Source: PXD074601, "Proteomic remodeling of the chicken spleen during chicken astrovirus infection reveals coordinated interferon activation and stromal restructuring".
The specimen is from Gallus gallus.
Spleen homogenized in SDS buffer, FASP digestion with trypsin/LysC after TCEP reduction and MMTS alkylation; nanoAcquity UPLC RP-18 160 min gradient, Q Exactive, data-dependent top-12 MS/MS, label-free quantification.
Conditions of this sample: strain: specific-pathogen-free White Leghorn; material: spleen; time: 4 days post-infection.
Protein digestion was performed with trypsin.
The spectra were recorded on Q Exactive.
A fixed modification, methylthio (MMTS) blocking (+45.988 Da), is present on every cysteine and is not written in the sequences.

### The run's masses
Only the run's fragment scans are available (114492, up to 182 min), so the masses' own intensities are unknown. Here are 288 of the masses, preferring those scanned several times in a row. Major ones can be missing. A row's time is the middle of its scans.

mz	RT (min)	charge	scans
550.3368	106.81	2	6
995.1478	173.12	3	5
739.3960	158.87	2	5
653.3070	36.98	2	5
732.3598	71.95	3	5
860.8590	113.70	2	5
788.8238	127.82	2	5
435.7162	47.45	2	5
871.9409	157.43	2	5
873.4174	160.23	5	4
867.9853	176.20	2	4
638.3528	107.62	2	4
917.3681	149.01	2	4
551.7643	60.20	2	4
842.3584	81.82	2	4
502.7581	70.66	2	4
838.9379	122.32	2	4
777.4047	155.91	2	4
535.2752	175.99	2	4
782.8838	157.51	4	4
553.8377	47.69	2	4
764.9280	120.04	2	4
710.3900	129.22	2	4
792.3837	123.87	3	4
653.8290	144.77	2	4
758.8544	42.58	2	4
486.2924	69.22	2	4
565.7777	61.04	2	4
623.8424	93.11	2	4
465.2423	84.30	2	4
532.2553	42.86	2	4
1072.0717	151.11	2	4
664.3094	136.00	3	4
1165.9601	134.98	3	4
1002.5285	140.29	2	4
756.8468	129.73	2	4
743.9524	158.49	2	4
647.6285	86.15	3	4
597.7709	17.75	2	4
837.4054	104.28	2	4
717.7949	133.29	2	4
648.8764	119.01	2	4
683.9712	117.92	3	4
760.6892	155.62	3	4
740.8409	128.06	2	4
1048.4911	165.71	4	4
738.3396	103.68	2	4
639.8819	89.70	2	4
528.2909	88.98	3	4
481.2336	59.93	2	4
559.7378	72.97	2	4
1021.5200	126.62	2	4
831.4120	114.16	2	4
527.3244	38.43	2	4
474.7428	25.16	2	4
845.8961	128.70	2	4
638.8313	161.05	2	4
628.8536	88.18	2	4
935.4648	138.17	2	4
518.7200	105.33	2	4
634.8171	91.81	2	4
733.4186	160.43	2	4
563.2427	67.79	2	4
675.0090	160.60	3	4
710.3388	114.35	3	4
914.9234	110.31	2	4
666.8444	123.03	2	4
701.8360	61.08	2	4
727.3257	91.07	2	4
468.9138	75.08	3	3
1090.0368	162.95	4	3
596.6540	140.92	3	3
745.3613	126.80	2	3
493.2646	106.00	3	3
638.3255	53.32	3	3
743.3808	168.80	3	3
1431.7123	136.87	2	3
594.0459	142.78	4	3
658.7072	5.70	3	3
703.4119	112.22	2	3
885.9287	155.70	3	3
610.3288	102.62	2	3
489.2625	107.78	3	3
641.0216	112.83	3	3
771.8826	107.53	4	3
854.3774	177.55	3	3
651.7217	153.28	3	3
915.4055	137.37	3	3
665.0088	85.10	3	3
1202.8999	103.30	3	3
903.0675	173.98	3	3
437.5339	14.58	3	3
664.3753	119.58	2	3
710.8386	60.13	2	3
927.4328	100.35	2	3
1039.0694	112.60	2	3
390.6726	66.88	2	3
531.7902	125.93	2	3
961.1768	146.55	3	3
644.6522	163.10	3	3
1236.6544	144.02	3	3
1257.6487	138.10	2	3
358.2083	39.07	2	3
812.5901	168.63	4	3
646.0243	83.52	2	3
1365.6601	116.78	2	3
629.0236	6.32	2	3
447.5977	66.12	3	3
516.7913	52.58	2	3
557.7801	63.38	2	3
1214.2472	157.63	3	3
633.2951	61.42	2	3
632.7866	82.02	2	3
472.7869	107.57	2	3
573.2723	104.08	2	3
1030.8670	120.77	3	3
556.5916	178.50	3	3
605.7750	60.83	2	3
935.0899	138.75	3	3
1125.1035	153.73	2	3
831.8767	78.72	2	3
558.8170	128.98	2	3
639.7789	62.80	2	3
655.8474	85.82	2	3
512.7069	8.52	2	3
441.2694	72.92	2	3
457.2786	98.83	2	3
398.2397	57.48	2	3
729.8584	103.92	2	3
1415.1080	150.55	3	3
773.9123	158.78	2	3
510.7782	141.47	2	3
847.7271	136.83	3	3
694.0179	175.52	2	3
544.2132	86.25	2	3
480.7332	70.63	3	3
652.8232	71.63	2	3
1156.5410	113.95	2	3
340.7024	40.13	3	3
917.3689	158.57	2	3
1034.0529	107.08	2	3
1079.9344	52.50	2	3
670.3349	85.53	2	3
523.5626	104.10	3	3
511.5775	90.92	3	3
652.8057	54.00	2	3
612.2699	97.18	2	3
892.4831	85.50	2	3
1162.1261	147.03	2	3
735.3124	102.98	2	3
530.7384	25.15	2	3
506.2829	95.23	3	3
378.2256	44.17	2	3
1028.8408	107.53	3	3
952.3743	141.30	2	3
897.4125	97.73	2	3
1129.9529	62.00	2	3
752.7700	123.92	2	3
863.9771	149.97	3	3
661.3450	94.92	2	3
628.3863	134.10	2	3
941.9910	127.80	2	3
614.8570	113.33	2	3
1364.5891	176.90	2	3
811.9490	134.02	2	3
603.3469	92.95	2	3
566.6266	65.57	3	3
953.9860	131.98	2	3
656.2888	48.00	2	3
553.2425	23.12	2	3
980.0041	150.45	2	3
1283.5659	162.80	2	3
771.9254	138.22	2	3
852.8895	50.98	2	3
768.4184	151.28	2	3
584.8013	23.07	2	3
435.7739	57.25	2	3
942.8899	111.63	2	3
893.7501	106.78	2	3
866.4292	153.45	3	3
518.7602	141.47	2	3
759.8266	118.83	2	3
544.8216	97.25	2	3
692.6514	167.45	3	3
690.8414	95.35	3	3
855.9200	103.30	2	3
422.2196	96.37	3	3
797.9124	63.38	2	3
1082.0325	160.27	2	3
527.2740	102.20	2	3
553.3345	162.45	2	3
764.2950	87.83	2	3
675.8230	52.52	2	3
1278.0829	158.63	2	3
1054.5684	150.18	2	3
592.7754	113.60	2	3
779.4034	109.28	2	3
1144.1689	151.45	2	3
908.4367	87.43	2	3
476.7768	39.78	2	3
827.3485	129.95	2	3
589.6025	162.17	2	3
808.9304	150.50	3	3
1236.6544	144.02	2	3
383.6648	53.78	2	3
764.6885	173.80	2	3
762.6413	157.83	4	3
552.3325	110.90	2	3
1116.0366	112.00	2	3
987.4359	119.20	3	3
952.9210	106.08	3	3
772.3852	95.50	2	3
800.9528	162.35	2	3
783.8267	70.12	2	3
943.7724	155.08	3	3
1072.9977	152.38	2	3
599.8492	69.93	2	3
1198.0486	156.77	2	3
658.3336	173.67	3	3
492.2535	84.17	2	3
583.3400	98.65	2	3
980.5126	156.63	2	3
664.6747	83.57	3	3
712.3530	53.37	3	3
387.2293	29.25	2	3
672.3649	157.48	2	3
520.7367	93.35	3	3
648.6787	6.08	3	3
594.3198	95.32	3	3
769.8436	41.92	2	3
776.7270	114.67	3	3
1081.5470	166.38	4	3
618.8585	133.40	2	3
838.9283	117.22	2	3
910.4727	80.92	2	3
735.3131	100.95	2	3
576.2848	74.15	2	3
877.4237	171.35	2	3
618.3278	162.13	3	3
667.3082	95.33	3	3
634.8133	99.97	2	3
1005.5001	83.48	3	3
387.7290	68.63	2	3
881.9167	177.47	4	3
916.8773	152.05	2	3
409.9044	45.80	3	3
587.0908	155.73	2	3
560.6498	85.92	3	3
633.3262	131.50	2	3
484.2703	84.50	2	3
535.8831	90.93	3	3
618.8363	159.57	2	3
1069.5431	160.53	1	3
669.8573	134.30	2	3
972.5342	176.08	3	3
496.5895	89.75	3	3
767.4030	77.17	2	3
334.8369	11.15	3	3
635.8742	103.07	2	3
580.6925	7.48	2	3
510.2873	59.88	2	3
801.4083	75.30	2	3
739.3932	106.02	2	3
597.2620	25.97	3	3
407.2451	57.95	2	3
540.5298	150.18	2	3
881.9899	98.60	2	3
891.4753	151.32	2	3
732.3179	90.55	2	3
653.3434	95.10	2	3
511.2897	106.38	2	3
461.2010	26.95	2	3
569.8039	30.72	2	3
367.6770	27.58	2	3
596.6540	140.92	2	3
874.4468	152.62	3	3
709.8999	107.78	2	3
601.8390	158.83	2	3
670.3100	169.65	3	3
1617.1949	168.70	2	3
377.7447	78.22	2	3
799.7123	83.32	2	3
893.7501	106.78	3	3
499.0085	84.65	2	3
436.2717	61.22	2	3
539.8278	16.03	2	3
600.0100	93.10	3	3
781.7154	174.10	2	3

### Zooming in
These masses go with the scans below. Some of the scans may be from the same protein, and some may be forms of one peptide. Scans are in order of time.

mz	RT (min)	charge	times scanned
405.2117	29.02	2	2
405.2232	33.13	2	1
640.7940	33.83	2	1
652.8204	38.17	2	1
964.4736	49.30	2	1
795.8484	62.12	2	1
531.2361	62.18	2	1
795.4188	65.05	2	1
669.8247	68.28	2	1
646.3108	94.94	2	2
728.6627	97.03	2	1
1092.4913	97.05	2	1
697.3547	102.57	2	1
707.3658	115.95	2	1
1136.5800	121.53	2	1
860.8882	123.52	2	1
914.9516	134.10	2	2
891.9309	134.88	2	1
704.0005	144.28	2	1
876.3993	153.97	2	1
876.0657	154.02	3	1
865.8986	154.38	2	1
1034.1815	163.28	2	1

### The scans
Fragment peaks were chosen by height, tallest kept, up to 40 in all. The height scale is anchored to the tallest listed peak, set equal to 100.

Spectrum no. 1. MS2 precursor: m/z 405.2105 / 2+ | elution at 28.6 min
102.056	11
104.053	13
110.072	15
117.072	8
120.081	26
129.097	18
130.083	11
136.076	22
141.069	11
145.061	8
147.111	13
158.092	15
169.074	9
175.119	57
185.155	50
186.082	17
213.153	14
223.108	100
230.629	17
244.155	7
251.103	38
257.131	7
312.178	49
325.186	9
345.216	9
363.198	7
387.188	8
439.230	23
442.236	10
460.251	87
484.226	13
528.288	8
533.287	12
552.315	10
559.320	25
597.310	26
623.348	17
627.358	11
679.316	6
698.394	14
Peptide: SYVPTSR (95%)
Fragment matches:
136.076,immonium Y
158.092,y1-NH3
175.119,y1
223.108,a2
230.629,y4²⁺
251.103,b2
363.198,y3
442.236,y4-H2O
460.251,y4
559.320,y5

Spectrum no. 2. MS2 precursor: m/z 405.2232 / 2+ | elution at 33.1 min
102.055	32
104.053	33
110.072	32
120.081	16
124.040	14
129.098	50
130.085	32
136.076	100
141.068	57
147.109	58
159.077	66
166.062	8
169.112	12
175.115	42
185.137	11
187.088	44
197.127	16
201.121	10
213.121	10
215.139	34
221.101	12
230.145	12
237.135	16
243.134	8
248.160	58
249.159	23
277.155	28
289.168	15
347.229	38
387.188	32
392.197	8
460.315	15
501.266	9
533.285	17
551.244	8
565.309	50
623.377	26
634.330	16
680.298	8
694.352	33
Peptide: GEYIVTK (98%)
Fragment matches:
102.055,immonium E
130.085,y1-NH3
136.076,immonium Y
159.077,a2
248.160,y2
347.229,y3
460.315,y4
623.377,y5

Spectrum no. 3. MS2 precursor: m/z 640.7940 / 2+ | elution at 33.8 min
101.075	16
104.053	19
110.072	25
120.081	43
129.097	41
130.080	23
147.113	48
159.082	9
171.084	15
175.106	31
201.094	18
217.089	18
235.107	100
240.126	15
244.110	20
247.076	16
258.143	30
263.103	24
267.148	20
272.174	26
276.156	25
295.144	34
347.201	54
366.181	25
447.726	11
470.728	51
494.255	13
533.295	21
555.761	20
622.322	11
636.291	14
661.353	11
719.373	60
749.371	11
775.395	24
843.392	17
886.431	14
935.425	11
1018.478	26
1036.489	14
Peptide: DFDQNQGETVK (99%)
Fragment matches:
120.081,immonium F
147.113,y1
235.107,a2
258.143,y5-H2O²⁺
263.103,b2
267.148,y5²⁺
533.295,y5
661.353,y6
775.395,y7
886.431,y8-NH3
1018.478,y9

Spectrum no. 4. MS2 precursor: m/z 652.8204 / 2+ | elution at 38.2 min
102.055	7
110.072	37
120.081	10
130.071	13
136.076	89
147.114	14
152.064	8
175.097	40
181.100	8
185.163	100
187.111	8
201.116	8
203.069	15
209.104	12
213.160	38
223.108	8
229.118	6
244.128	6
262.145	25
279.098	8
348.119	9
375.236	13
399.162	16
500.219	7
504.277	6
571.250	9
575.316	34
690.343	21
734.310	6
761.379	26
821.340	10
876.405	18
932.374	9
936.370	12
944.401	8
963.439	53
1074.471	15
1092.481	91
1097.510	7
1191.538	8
Peptide: LVESDADAETVR (99%)
Fragment matches:
102.055,immonium E
185.163,a2
213.160,b2
229.118,internal VE
375.236,y3
504.277,y4
575.316,y5
690.343,y6
761.379,y7
876.405,y8
963.439,y9
1074.471,y10-H2O
1092.481,y10

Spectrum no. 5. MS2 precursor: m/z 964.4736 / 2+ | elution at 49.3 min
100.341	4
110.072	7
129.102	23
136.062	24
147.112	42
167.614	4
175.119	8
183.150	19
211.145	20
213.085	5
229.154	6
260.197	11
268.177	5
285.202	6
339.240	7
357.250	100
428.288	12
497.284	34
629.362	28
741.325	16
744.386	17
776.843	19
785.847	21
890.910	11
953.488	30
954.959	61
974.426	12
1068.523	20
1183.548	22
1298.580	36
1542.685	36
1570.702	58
Peptide: RKPDEVLDDDDGGSAPLK picked at isotope +1 (99%)
Fragment matches:
129.102,y1-H2O
147.112,y1
183.150,internal PL-CO
211.145,internal PL
213.085,internal PD
260.197,y2
268.177,b2-NH3
285.202,b2
339.240,y3-H2O
357.250,y3
428.288,y4
497.284,b4
629.362,y7
741.325,b14-H2O²⁺
744.386,y8
776.843,b15-H2O²⁺
785.847,b15²⁺
890.910,b17²⁺
953.488,b8
954.959,parent-H2O²⁺
974.426,y10
1068.523,b9
1183.548,b10
1298.580,b11
1570.702,b15

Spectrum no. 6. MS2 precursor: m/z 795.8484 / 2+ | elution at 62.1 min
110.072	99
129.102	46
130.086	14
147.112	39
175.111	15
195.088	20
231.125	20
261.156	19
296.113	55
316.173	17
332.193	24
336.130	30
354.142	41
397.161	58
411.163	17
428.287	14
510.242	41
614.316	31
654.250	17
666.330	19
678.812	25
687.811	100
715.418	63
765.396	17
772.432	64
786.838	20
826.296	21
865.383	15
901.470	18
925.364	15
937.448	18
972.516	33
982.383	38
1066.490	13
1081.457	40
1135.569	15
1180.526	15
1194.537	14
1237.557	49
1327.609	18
Peptide: SEHGNEGDVGVLTCK (99%)
Fragment matches:
110.072,immonium H
129.102,y1-H2O
130.086,y1-NH3
147.112,y1
195.088,internal HG
296.113,y2
336.130,b3-H2O
354.142,b3
397.161,y3
411.163,b4
510.242,y4
654.250,b6
666.330,y6
678.812,y13-H2O²⁺
687.811,y13²⁺
765.396,y7
786.838,parent-H2O²⁺
826.296,b8
925.364,b9
937.448,y9
982.383,b10
1066.490,y10
1081.457,b11
1180.526,y11
1194.537,b12
1237.557,y12

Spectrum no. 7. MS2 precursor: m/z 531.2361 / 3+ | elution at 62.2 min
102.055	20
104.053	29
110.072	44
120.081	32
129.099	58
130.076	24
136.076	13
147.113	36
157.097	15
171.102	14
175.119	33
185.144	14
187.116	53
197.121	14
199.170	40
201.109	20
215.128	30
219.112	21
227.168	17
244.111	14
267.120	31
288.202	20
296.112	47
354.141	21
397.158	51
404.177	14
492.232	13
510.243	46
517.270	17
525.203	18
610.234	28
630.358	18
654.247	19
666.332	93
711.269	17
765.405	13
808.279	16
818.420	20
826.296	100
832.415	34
Peptide: SEHGNEGDVGVLTCK picked at isotope +1 (99%)
Fragment matches:
102.055,immonium E
110.072,immonium H
147.113,y1
157.097,internal VG
296.112,y2
354.141,b3
397.158,y3
492.232,y4-H2O
510.243,y4
525.203,b5
654.247,b6
666.332,y6
711.269,b7
765.405,y7
808.279,b8-H2O
826.296,b8

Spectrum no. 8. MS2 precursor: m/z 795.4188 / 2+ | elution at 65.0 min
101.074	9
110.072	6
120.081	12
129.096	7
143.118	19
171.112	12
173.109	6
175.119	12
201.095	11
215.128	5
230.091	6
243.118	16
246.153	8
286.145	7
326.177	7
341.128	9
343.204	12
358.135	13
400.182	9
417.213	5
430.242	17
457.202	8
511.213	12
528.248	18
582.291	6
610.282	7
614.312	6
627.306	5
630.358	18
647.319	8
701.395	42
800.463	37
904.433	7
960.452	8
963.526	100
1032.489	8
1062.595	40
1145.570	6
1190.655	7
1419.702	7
Peptide: AVDNQVYVATVSPAR (99%)
Fragment matches:
143.118,a2
171.112,b2
175.119,y1
246.153,y2
286.145,b3
326.177,y3-NH3
343.204,y3
358.135,internal DNQ
400.182,b4
430.242,y4
457.202,internal VDNQ
511.213,b5-NH3
528.248,b5
610.282,b6-NH3
627.306,b6
630.358,y6
701.395,y7
800.463,y8
963.526,y9
1062.595,y10
1190.655,y11
1419.702,y13

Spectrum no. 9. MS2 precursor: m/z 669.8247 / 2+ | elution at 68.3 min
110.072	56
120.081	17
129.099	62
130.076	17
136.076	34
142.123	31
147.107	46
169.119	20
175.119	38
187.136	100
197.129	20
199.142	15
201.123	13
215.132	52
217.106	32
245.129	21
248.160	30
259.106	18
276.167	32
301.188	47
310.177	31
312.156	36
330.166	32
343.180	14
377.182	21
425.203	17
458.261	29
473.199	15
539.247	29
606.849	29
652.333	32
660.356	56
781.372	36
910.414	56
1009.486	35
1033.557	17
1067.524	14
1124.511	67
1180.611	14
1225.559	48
Peptide: ITDVEELNDYK (99%)
Fragment matches:
136.076,immonium Y
197.129,b2-H2O
310.177,y2
312.156,b3-H2O
330.166,b3
425.203,y3
539.247,y4
652.333,y5
781.372,y6
910.414,y7
1009.486,y8
1124.511,y9
1225.559,y10

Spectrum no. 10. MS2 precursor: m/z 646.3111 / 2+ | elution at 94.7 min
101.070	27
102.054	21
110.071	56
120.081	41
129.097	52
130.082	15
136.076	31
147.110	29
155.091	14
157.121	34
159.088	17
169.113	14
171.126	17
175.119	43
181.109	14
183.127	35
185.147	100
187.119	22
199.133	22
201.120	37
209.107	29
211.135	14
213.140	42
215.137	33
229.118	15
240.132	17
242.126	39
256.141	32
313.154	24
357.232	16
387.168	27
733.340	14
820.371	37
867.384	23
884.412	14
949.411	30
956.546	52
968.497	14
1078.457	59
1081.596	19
Peptide: VLEESGEWWR picked at isotope +1 (99%)
Fragment matches:
102.054,immonium E
175.119,y1
733.340,y5
820.371,y6
949.411,y7
1078.457,y8

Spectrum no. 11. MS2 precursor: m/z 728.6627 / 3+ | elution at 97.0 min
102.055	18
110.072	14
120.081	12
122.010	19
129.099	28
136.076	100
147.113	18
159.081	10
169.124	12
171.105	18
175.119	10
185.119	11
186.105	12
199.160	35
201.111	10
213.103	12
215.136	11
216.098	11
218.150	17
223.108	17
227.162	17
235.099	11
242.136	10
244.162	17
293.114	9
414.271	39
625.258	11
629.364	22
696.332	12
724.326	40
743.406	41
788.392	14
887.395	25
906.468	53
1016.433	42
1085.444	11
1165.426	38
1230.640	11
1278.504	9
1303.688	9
Peptide: VEDHSGVYECIYNTNPVAK (99%)
Fragment matches:
102.055,immonium E
110.072,immonium H
136.076,immonium Y
147.113,y1
216.098,internal NT
218.150,y2
293.114,internal YE
414.271,y4
625.258,b6
629.364,y6
696.332,a7
724.326,b7
743.406,y7
887.395,b8
906.468,y8
1016.433,b9
1165.426,b10
1278.504,b11

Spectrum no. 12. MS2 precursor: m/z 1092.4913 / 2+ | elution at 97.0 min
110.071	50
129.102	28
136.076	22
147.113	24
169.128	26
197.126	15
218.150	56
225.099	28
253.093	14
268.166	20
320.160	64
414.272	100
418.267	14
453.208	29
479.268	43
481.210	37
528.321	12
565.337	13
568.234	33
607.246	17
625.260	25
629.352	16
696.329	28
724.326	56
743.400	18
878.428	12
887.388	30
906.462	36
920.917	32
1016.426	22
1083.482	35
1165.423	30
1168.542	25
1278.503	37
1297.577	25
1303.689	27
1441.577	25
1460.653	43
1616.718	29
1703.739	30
The same neutral mass as scan 11, at another charge and at about the same time. The peaks in common include that scan's b10, b11, y1, y2, y4, y6, y7 and y8.
Peptide: VEDHSGVYECIYNTNPVAK (99%)
Fragment matches:
110.071,immonium H
129.102,y1-H2O
136.076,immonium Y
147.113,y1
197.126,internal PV
218.150,y2
225.099,internal HS
253.093,internal DH
268.166,internal PVA
320.160,internal GVY
414.272,y4
453.208,a4
481.210,b4
528.321,y5
568.234,b5
607.246,b6-H2O
625.260,b6
629.352,y6
696.329,a7
724.326,b7
743.400,y7
887.388,b8
906.462,y8
920.917,y16²⁺
1016.426,b9
1083.482,parent-H2O²⁺
1165.423,b10
1168.542,y10
1278.503,b11
1297.577,y11
1441.577,b12
1460.653,y12
1616.718,y14

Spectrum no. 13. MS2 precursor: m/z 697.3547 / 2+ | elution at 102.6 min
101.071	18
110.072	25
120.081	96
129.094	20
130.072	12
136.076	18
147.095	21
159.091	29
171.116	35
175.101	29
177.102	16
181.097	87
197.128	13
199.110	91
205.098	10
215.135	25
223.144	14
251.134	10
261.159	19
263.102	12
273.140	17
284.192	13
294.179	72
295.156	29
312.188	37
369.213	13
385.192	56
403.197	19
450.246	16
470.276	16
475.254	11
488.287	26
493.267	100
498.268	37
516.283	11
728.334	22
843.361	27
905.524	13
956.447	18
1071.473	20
Peptide: no peptide assigned

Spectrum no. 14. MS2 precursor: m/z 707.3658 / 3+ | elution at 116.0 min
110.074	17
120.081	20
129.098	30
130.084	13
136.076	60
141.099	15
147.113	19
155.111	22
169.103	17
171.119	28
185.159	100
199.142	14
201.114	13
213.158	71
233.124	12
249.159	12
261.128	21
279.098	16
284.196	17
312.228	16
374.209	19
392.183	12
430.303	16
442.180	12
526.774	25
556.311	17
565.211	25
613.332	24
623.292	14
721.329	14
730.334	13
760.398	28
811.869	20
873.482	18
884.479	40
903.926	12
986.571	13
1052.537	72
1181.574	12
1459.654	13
Peptide: LVVALYDYEPTHDGDLGLK picked at isotope +2 (90%)
Fragment matches:
110.074,immonium H
130.084,y1-NH3
136.076,immonium Y
147.113,y1
199.142,internal VV
213.158,b2
279.098,internal YD
284.196,internal VAL
312.228,b3
392.183,internal LYD
430.303,y4
526.774,y10²⁺
721.329,y13-H2O²⁺
730.334,y13²⁺
811.869,y14²⁺
903.926,y16²⁺
1052.537,y10
1181.574,y11
1459.654,y13

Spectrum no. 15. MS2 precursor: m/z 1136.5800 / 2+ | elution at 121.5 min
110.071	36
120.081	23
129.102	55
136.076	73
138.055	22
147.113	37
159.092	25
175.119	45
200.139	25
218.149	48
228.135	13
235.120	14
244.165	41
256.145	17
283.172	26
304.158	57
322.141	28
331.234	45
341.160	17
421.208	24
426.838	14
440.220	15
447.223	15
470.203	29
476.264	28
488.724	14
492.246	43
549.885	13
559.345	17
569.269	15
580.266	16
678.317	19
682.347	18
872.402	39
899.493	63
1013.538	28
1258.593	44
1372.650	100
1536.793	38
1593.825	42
Peptide: ASYVAWGHSTVVNPWGEVIAK picked at isotope +1 (99%)
Fragment matches:
110.071,immonium H
129.102,y1-H2O
136.076,immonium Y
147.113,y1
159.092,immonium W
200.139,y2-H2O
218.149,y2
322.141,b3
331.234,y3
341.160,internal PWG
421.208,b4
470.203,internal PWGE
492.246,b5
559.345,y5
569.269,internal PWGEV
678.317,b6
872.402,b8
899.493,y8
1013.538,y9
1372.650,b13
1536.793,y14
1593.825,y15

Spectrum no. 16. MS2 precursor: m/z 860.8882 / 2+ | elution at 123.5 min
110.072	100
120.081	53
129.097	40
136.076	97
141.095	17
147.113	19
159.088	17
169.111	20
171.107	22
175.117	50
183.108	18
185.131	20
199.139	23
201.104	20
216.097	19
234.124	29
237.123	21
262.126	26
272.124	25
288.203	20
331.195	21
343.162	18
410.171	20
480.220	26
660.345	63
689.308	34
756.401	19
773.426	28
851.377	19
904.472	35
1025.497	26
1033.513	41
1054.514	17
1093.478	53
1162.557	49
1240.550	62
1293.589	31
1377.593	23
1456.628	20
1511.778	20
Peptide: YTYMEEMLGNVAGSR (99%)
Fragment matches:
136.076,immonium Y
175.117,y1
216.097,internal AGS
237.123,a2
410.171,b3-H2O
660.345,y7
756.401,y8-NH3
773.426,y8
904.472,y9
1033.513,y10
1162.557,y11
1293.589,y12
1456.628,y13

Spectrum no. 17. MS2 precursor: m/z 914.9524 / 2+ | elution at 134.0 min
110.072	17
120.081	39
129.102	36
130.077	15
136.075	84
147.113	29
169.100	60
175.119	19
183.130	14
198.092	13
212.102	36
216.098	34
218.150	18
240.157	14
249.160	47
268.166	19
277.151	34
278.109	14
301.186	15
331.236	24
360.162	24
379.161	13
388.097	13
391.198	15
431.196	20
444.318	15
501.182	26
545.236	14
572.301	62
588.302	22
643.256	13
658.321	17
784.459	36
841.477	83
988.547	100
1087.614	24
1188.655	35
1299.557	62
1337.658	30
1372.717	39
Peptide: LYNTCTVFGPDGAILAK (99%)
Fragment matches:
120.081,immonium F
129.102,y1-H2O
136.075,immonium Y
147.113,y1
216.098,internal NT
218.150,y2
249.160,a2
277.151,b2
331.236,y3
379.161,internal YNT
391.198,b3
444.318,y4
784.459,y8
841.477,y9
988.547,y10
1087.614,y11
1188.655,y12
1337.658,y13

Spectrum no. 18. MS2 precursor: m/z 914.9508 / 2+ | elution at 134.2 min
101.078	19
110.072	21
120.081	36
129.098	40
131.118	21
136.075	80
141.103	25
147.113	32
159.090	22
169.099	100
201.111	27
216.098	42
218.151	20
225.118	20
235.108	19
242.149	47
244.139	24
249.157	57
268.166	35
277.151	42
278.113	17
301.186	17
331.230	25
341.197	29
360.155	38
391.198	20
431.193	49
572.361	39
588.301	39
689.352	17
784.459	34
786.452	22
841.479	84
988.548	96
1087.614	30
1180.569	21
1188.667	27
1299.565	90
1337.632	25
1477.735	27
The same precursor as scan 17 and at about the same time. The peaks in common include that scan's b3, y1, y2, y8, y9, y10, y11 and y12.
Peptide: LYNTCTVFGPDGAILAK (99%)
Fragment matches:
120.081,immonium F
136.075,immonium Y
147.113,y1
218.151,y2
242.149,internal GAI
249.157,a2
277.151,b2
391.198,b3
784.459,y8
841.479,y9
988.548,y10
1087.614,y11
1188.667,y12

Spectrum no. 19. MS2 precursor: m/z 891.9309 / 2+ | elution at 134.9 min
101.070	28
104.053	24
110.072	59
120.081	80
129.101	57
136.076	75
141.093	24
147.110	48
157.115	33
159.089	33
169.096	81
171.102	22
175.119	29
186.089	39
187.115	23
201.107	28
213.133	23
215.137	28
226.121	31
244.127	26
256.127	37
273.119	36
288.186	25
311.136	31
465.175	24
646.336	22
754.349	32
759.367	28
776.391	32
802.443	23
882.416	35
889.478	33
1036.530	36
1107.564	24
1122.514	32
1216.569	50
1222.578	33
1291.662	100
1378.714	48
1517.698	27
Peptide: QGSMSPSAFLAEANLMK picked at isotope +1 (99%)
Fragment matches:
101.070,a1
104.053,immonium M
120.081,immonium F
129.101,y1-H2O
147.110,y1
186.089,b2
256.127,internal PSA
273.119,b3
646.336,y12²⁺
759.367,y7-NH3
776.391,y7
882.416,parent-H2O²⁺
889.478,y8
1036.530,y9
1291.662,y12
1378.714,y13

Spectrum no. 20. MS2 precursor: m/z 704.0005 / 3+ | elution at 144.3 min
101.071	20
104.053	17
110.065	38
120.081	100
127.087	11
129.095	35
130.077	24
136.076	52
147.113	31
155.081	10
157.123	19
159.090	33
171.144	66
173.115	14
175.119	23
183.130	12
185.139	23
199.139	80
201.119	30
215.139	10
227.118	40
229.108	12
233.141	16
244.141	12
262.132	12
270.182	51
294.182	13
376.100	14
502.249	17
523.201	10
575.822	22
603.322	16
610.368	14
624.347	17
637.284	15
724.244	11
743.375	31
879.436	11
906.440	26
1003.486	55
Peptide: VVALPECFNSPYGTQYFK picked at isotope +1 (90%)
Fragment matches:
101.071,immonium Q
120.081,immonium F
136.076,immonium Y
147.113,y1
270.182,b3
294.182,y2
376.100,internal PEC
502.249,y8²⁺
724.244,internal PECFNS
743.375,y6
906.440,y7
1003.486,y8

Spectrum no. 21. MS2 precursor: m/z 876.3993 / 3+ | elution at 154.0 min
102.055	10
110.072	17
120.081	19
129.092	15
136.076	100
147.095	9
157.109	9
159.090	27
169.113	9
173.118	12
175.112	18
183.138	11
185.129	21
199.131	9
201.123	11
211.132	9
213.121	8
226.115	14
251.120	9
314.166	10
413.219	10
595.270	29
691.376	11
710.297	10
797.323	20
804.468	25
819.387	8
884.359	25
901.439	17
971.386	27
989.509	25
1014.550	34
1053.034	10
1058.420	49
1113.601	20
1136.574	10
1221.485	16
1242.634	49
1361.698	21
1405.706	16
Peptide: VTFSSLHELVEYYSSSSDGLCTR picked at isotope +1 (99%)
Fragment matches:
102.055,immonium E
110.072,immonium H
120.081,immonium F
136.076,immonium Y
157.109,y1-H2O
201.123,b2
595.270,y5
710.297,y6
797.323,y7
819.387,b14-H2O²⁺
884.359,y8
901.439,b8
971.386,y9
1058.420,y10
1113.601,b10
1221.485,y11
1242.634,b11
1405.706,b12

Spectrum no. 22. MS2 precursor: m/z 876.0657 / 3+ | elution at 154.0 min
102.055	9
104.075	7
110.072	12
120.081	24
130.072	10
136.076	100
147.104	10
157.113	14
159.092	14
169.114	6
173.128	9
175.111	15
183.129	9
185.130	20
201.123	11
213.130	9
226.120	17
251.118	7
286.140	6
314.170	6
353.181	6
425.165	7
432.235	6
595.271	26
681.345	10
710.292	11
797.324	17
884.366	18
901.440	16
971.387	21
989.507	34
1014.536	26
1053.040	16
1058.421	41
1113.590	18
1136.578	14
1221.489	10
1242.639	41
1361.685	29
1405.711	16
Peptide: VTFSSLHELVEYYSSSSDGLCTR (99%)
Fragment matches:
102.055,immonium E
110.072,immonium H
120.081,immonium F
130.072,y2-NH3²⁺
136.076,immonium Y
173.128,a2
201.123,b2
286.140,internal DGL
425.165,y3
595.271,y5
710.292,y6
797.324,y7
884.366,y8
901.440,b8
971.387,y9
1014.536,b9
1058.421,y10
1113.590,b10
1221.489,y11
1242.639,b11
1405.711,b12

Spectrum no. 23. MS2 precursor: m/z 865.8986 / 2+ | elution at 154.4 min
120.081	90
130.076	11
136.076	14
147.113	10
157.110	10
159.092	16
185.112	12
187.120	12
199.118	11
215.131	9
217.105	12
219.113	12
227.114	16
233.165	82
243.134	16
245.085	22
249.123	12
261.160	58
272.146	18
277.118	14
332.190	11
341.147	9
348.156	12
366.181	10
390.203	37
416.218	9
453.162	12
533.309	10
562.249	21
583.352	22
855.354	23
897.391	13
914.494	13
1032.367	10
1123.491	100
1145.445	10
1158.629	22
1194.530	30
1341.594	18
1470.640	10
Peptide: FLEFAPENCTSWIK (99%)
Fragment matches:
120.081,immonium F
147.113,y1
159.092,immonium W
219.113,internal FA
233.165,a2
243.134,internal LE
249.123,internal EF-CO
261.160,b2
277.118,internal EF
341.147,internal PEN
348.156,internal EFA
390.203,b3
533.309,y4
562.249,y9²⁺
897.391,y7
1123.491,y9
1194.530,y10
1341.594,y11
1470.640,y12

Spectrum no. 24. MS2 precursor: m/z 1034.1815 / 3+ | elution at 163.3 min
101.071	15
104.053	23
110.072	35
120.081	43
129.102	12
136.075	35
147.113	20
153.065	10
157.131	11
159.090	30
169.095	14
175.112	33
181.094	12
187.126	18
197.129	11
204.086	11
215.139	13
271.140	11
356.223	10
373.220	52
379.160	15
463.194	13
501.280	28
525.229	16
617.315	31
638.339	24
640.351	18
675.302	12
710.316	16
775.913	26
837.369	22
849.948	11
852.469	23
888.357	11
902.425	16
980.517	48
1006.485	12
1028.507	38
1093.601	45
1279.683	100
Peptide: QPSTQNDTYSMLALGNVWLQTLHQPTR picked at isotope +1 (65%); QPSTQNDTYSMLALGN(+0.98)VWLQTLHQPTR (20%)
A deamidated peptide is hard to tell from a heavier isotope of the unmodified one.
Fragment matches under the best match:
101.071,a1
104.053,immonium M
110.072,immonium H
136.075,immonium Y
159.090,immonium W
197.129,internal TL-H2O
215.139,internal TL
271.140,internal GNV
373.220,y3
501.280,y4
525.229,b5-NH3
638.339,y5
640.351,y10²⁺
852.469,y7
980.517,y8
1093.601,y9
1279.683,y10

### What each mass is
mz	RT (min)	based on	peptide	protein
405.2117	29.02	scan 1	SYVPTSR	NDUFS7
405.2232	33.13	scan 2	GEYIVTK	NDUFS7
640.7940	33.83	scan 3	DFDQNQGETVK	LCK
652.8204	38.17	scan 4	LVESDADAETVR	CRNKL1
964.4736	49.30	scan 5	RKPDEVLDDDDGGSAPLK picked at isotope +1	BSG
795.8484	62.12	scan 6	SEHGNEGDVGVLTCK	BSG
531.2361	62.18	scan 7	SEHGNEGDVGVLTCK picked at isotope +1	BSG
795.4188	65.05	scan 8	AVDNQVYVATVSPAR	NIT2
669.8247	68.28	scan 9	ITDVEELNDYK	CRNKL1
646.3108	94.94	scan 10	VLEESGEWWR picked at isotope +1	LCK
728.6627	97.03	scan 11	VEDHSGVYECIYNTNPVAK	BSG
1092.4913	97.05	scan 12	VEDHSGVYECIYNTNPVAK	BSG
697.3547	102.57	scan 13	unknown	-
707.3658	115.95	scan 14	LVVALYDYEPTHDGDLGLK picked at isotope +2	LCK
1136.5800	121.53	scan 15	ASYVAWGHSTVVNPWGEVIAK picked at isotope +1	NIT2
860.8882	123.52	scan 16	YTYMEEMLGNVAGSR	CRNKL1
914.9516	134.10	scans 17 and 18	LYNTCTVFGPDGAILAK	NIT2
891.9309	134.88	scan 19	QGSMSPSAFLAEANLMK picked at isotope +1	LCK
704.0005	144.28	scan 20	VVALPECFNSPYGTQYFK picked at isotope +1	NIT2
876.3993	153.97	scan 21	VTFSSLHELVEYYSSSSDGLCTR picked at isotope +1	LCK
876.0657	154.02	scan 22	VTFSSLHELVEYYSSSSDGLCTR	LCK
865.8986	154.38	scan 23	FLEFAPENCTSWIK	CRNKL1
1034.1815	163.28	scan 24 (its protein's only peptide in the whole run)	QPSTQNDTYSMLALGNVWLQTLHQPTR picked at isotope +1 (uncertain)	CTR9 (rests on one peptide)

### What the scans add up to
- Scans 1 and 2: 2 peptides of NADH dehydrogenase [ubiquinone] iron-sulfur protein 7, mitochondrial (NDUFS7, A0A8V1AH40). These scans cover residues 57-70 of its 217 residues.
- Scans 3, 10, 14, 19, 21 and 22: 5 peptides of Proto-oncogene tyrosine-protein kinase LCK (LCK, P42683). These scans cover residues 64-82, 89-98, 168-178, 196-218 and 276-292 of its 508 residues.
- Scans 4, 9, 16 and 23: 4 peptides of Crooked neck-like protein 1 (CRNKL1, F1P3Q8). These scans cover residues 52-62, 154-168, 338-349 and 470-483 of its 686 residues.
- Scans 5, 6, 7, 11 and 12: 3 peptides of Basigin (BSG, P17790). These scans cover residues 202-220, 237-251 and 354-371 of its 388 residues.
- Scans 8, 15, 17, 18 and 20: 4 peptides of omega-amidase (NIT2, A0A8V0XVD3). These scans cover residues 51-68, 106-122, 209-223 and 227-247 of its 288 residues.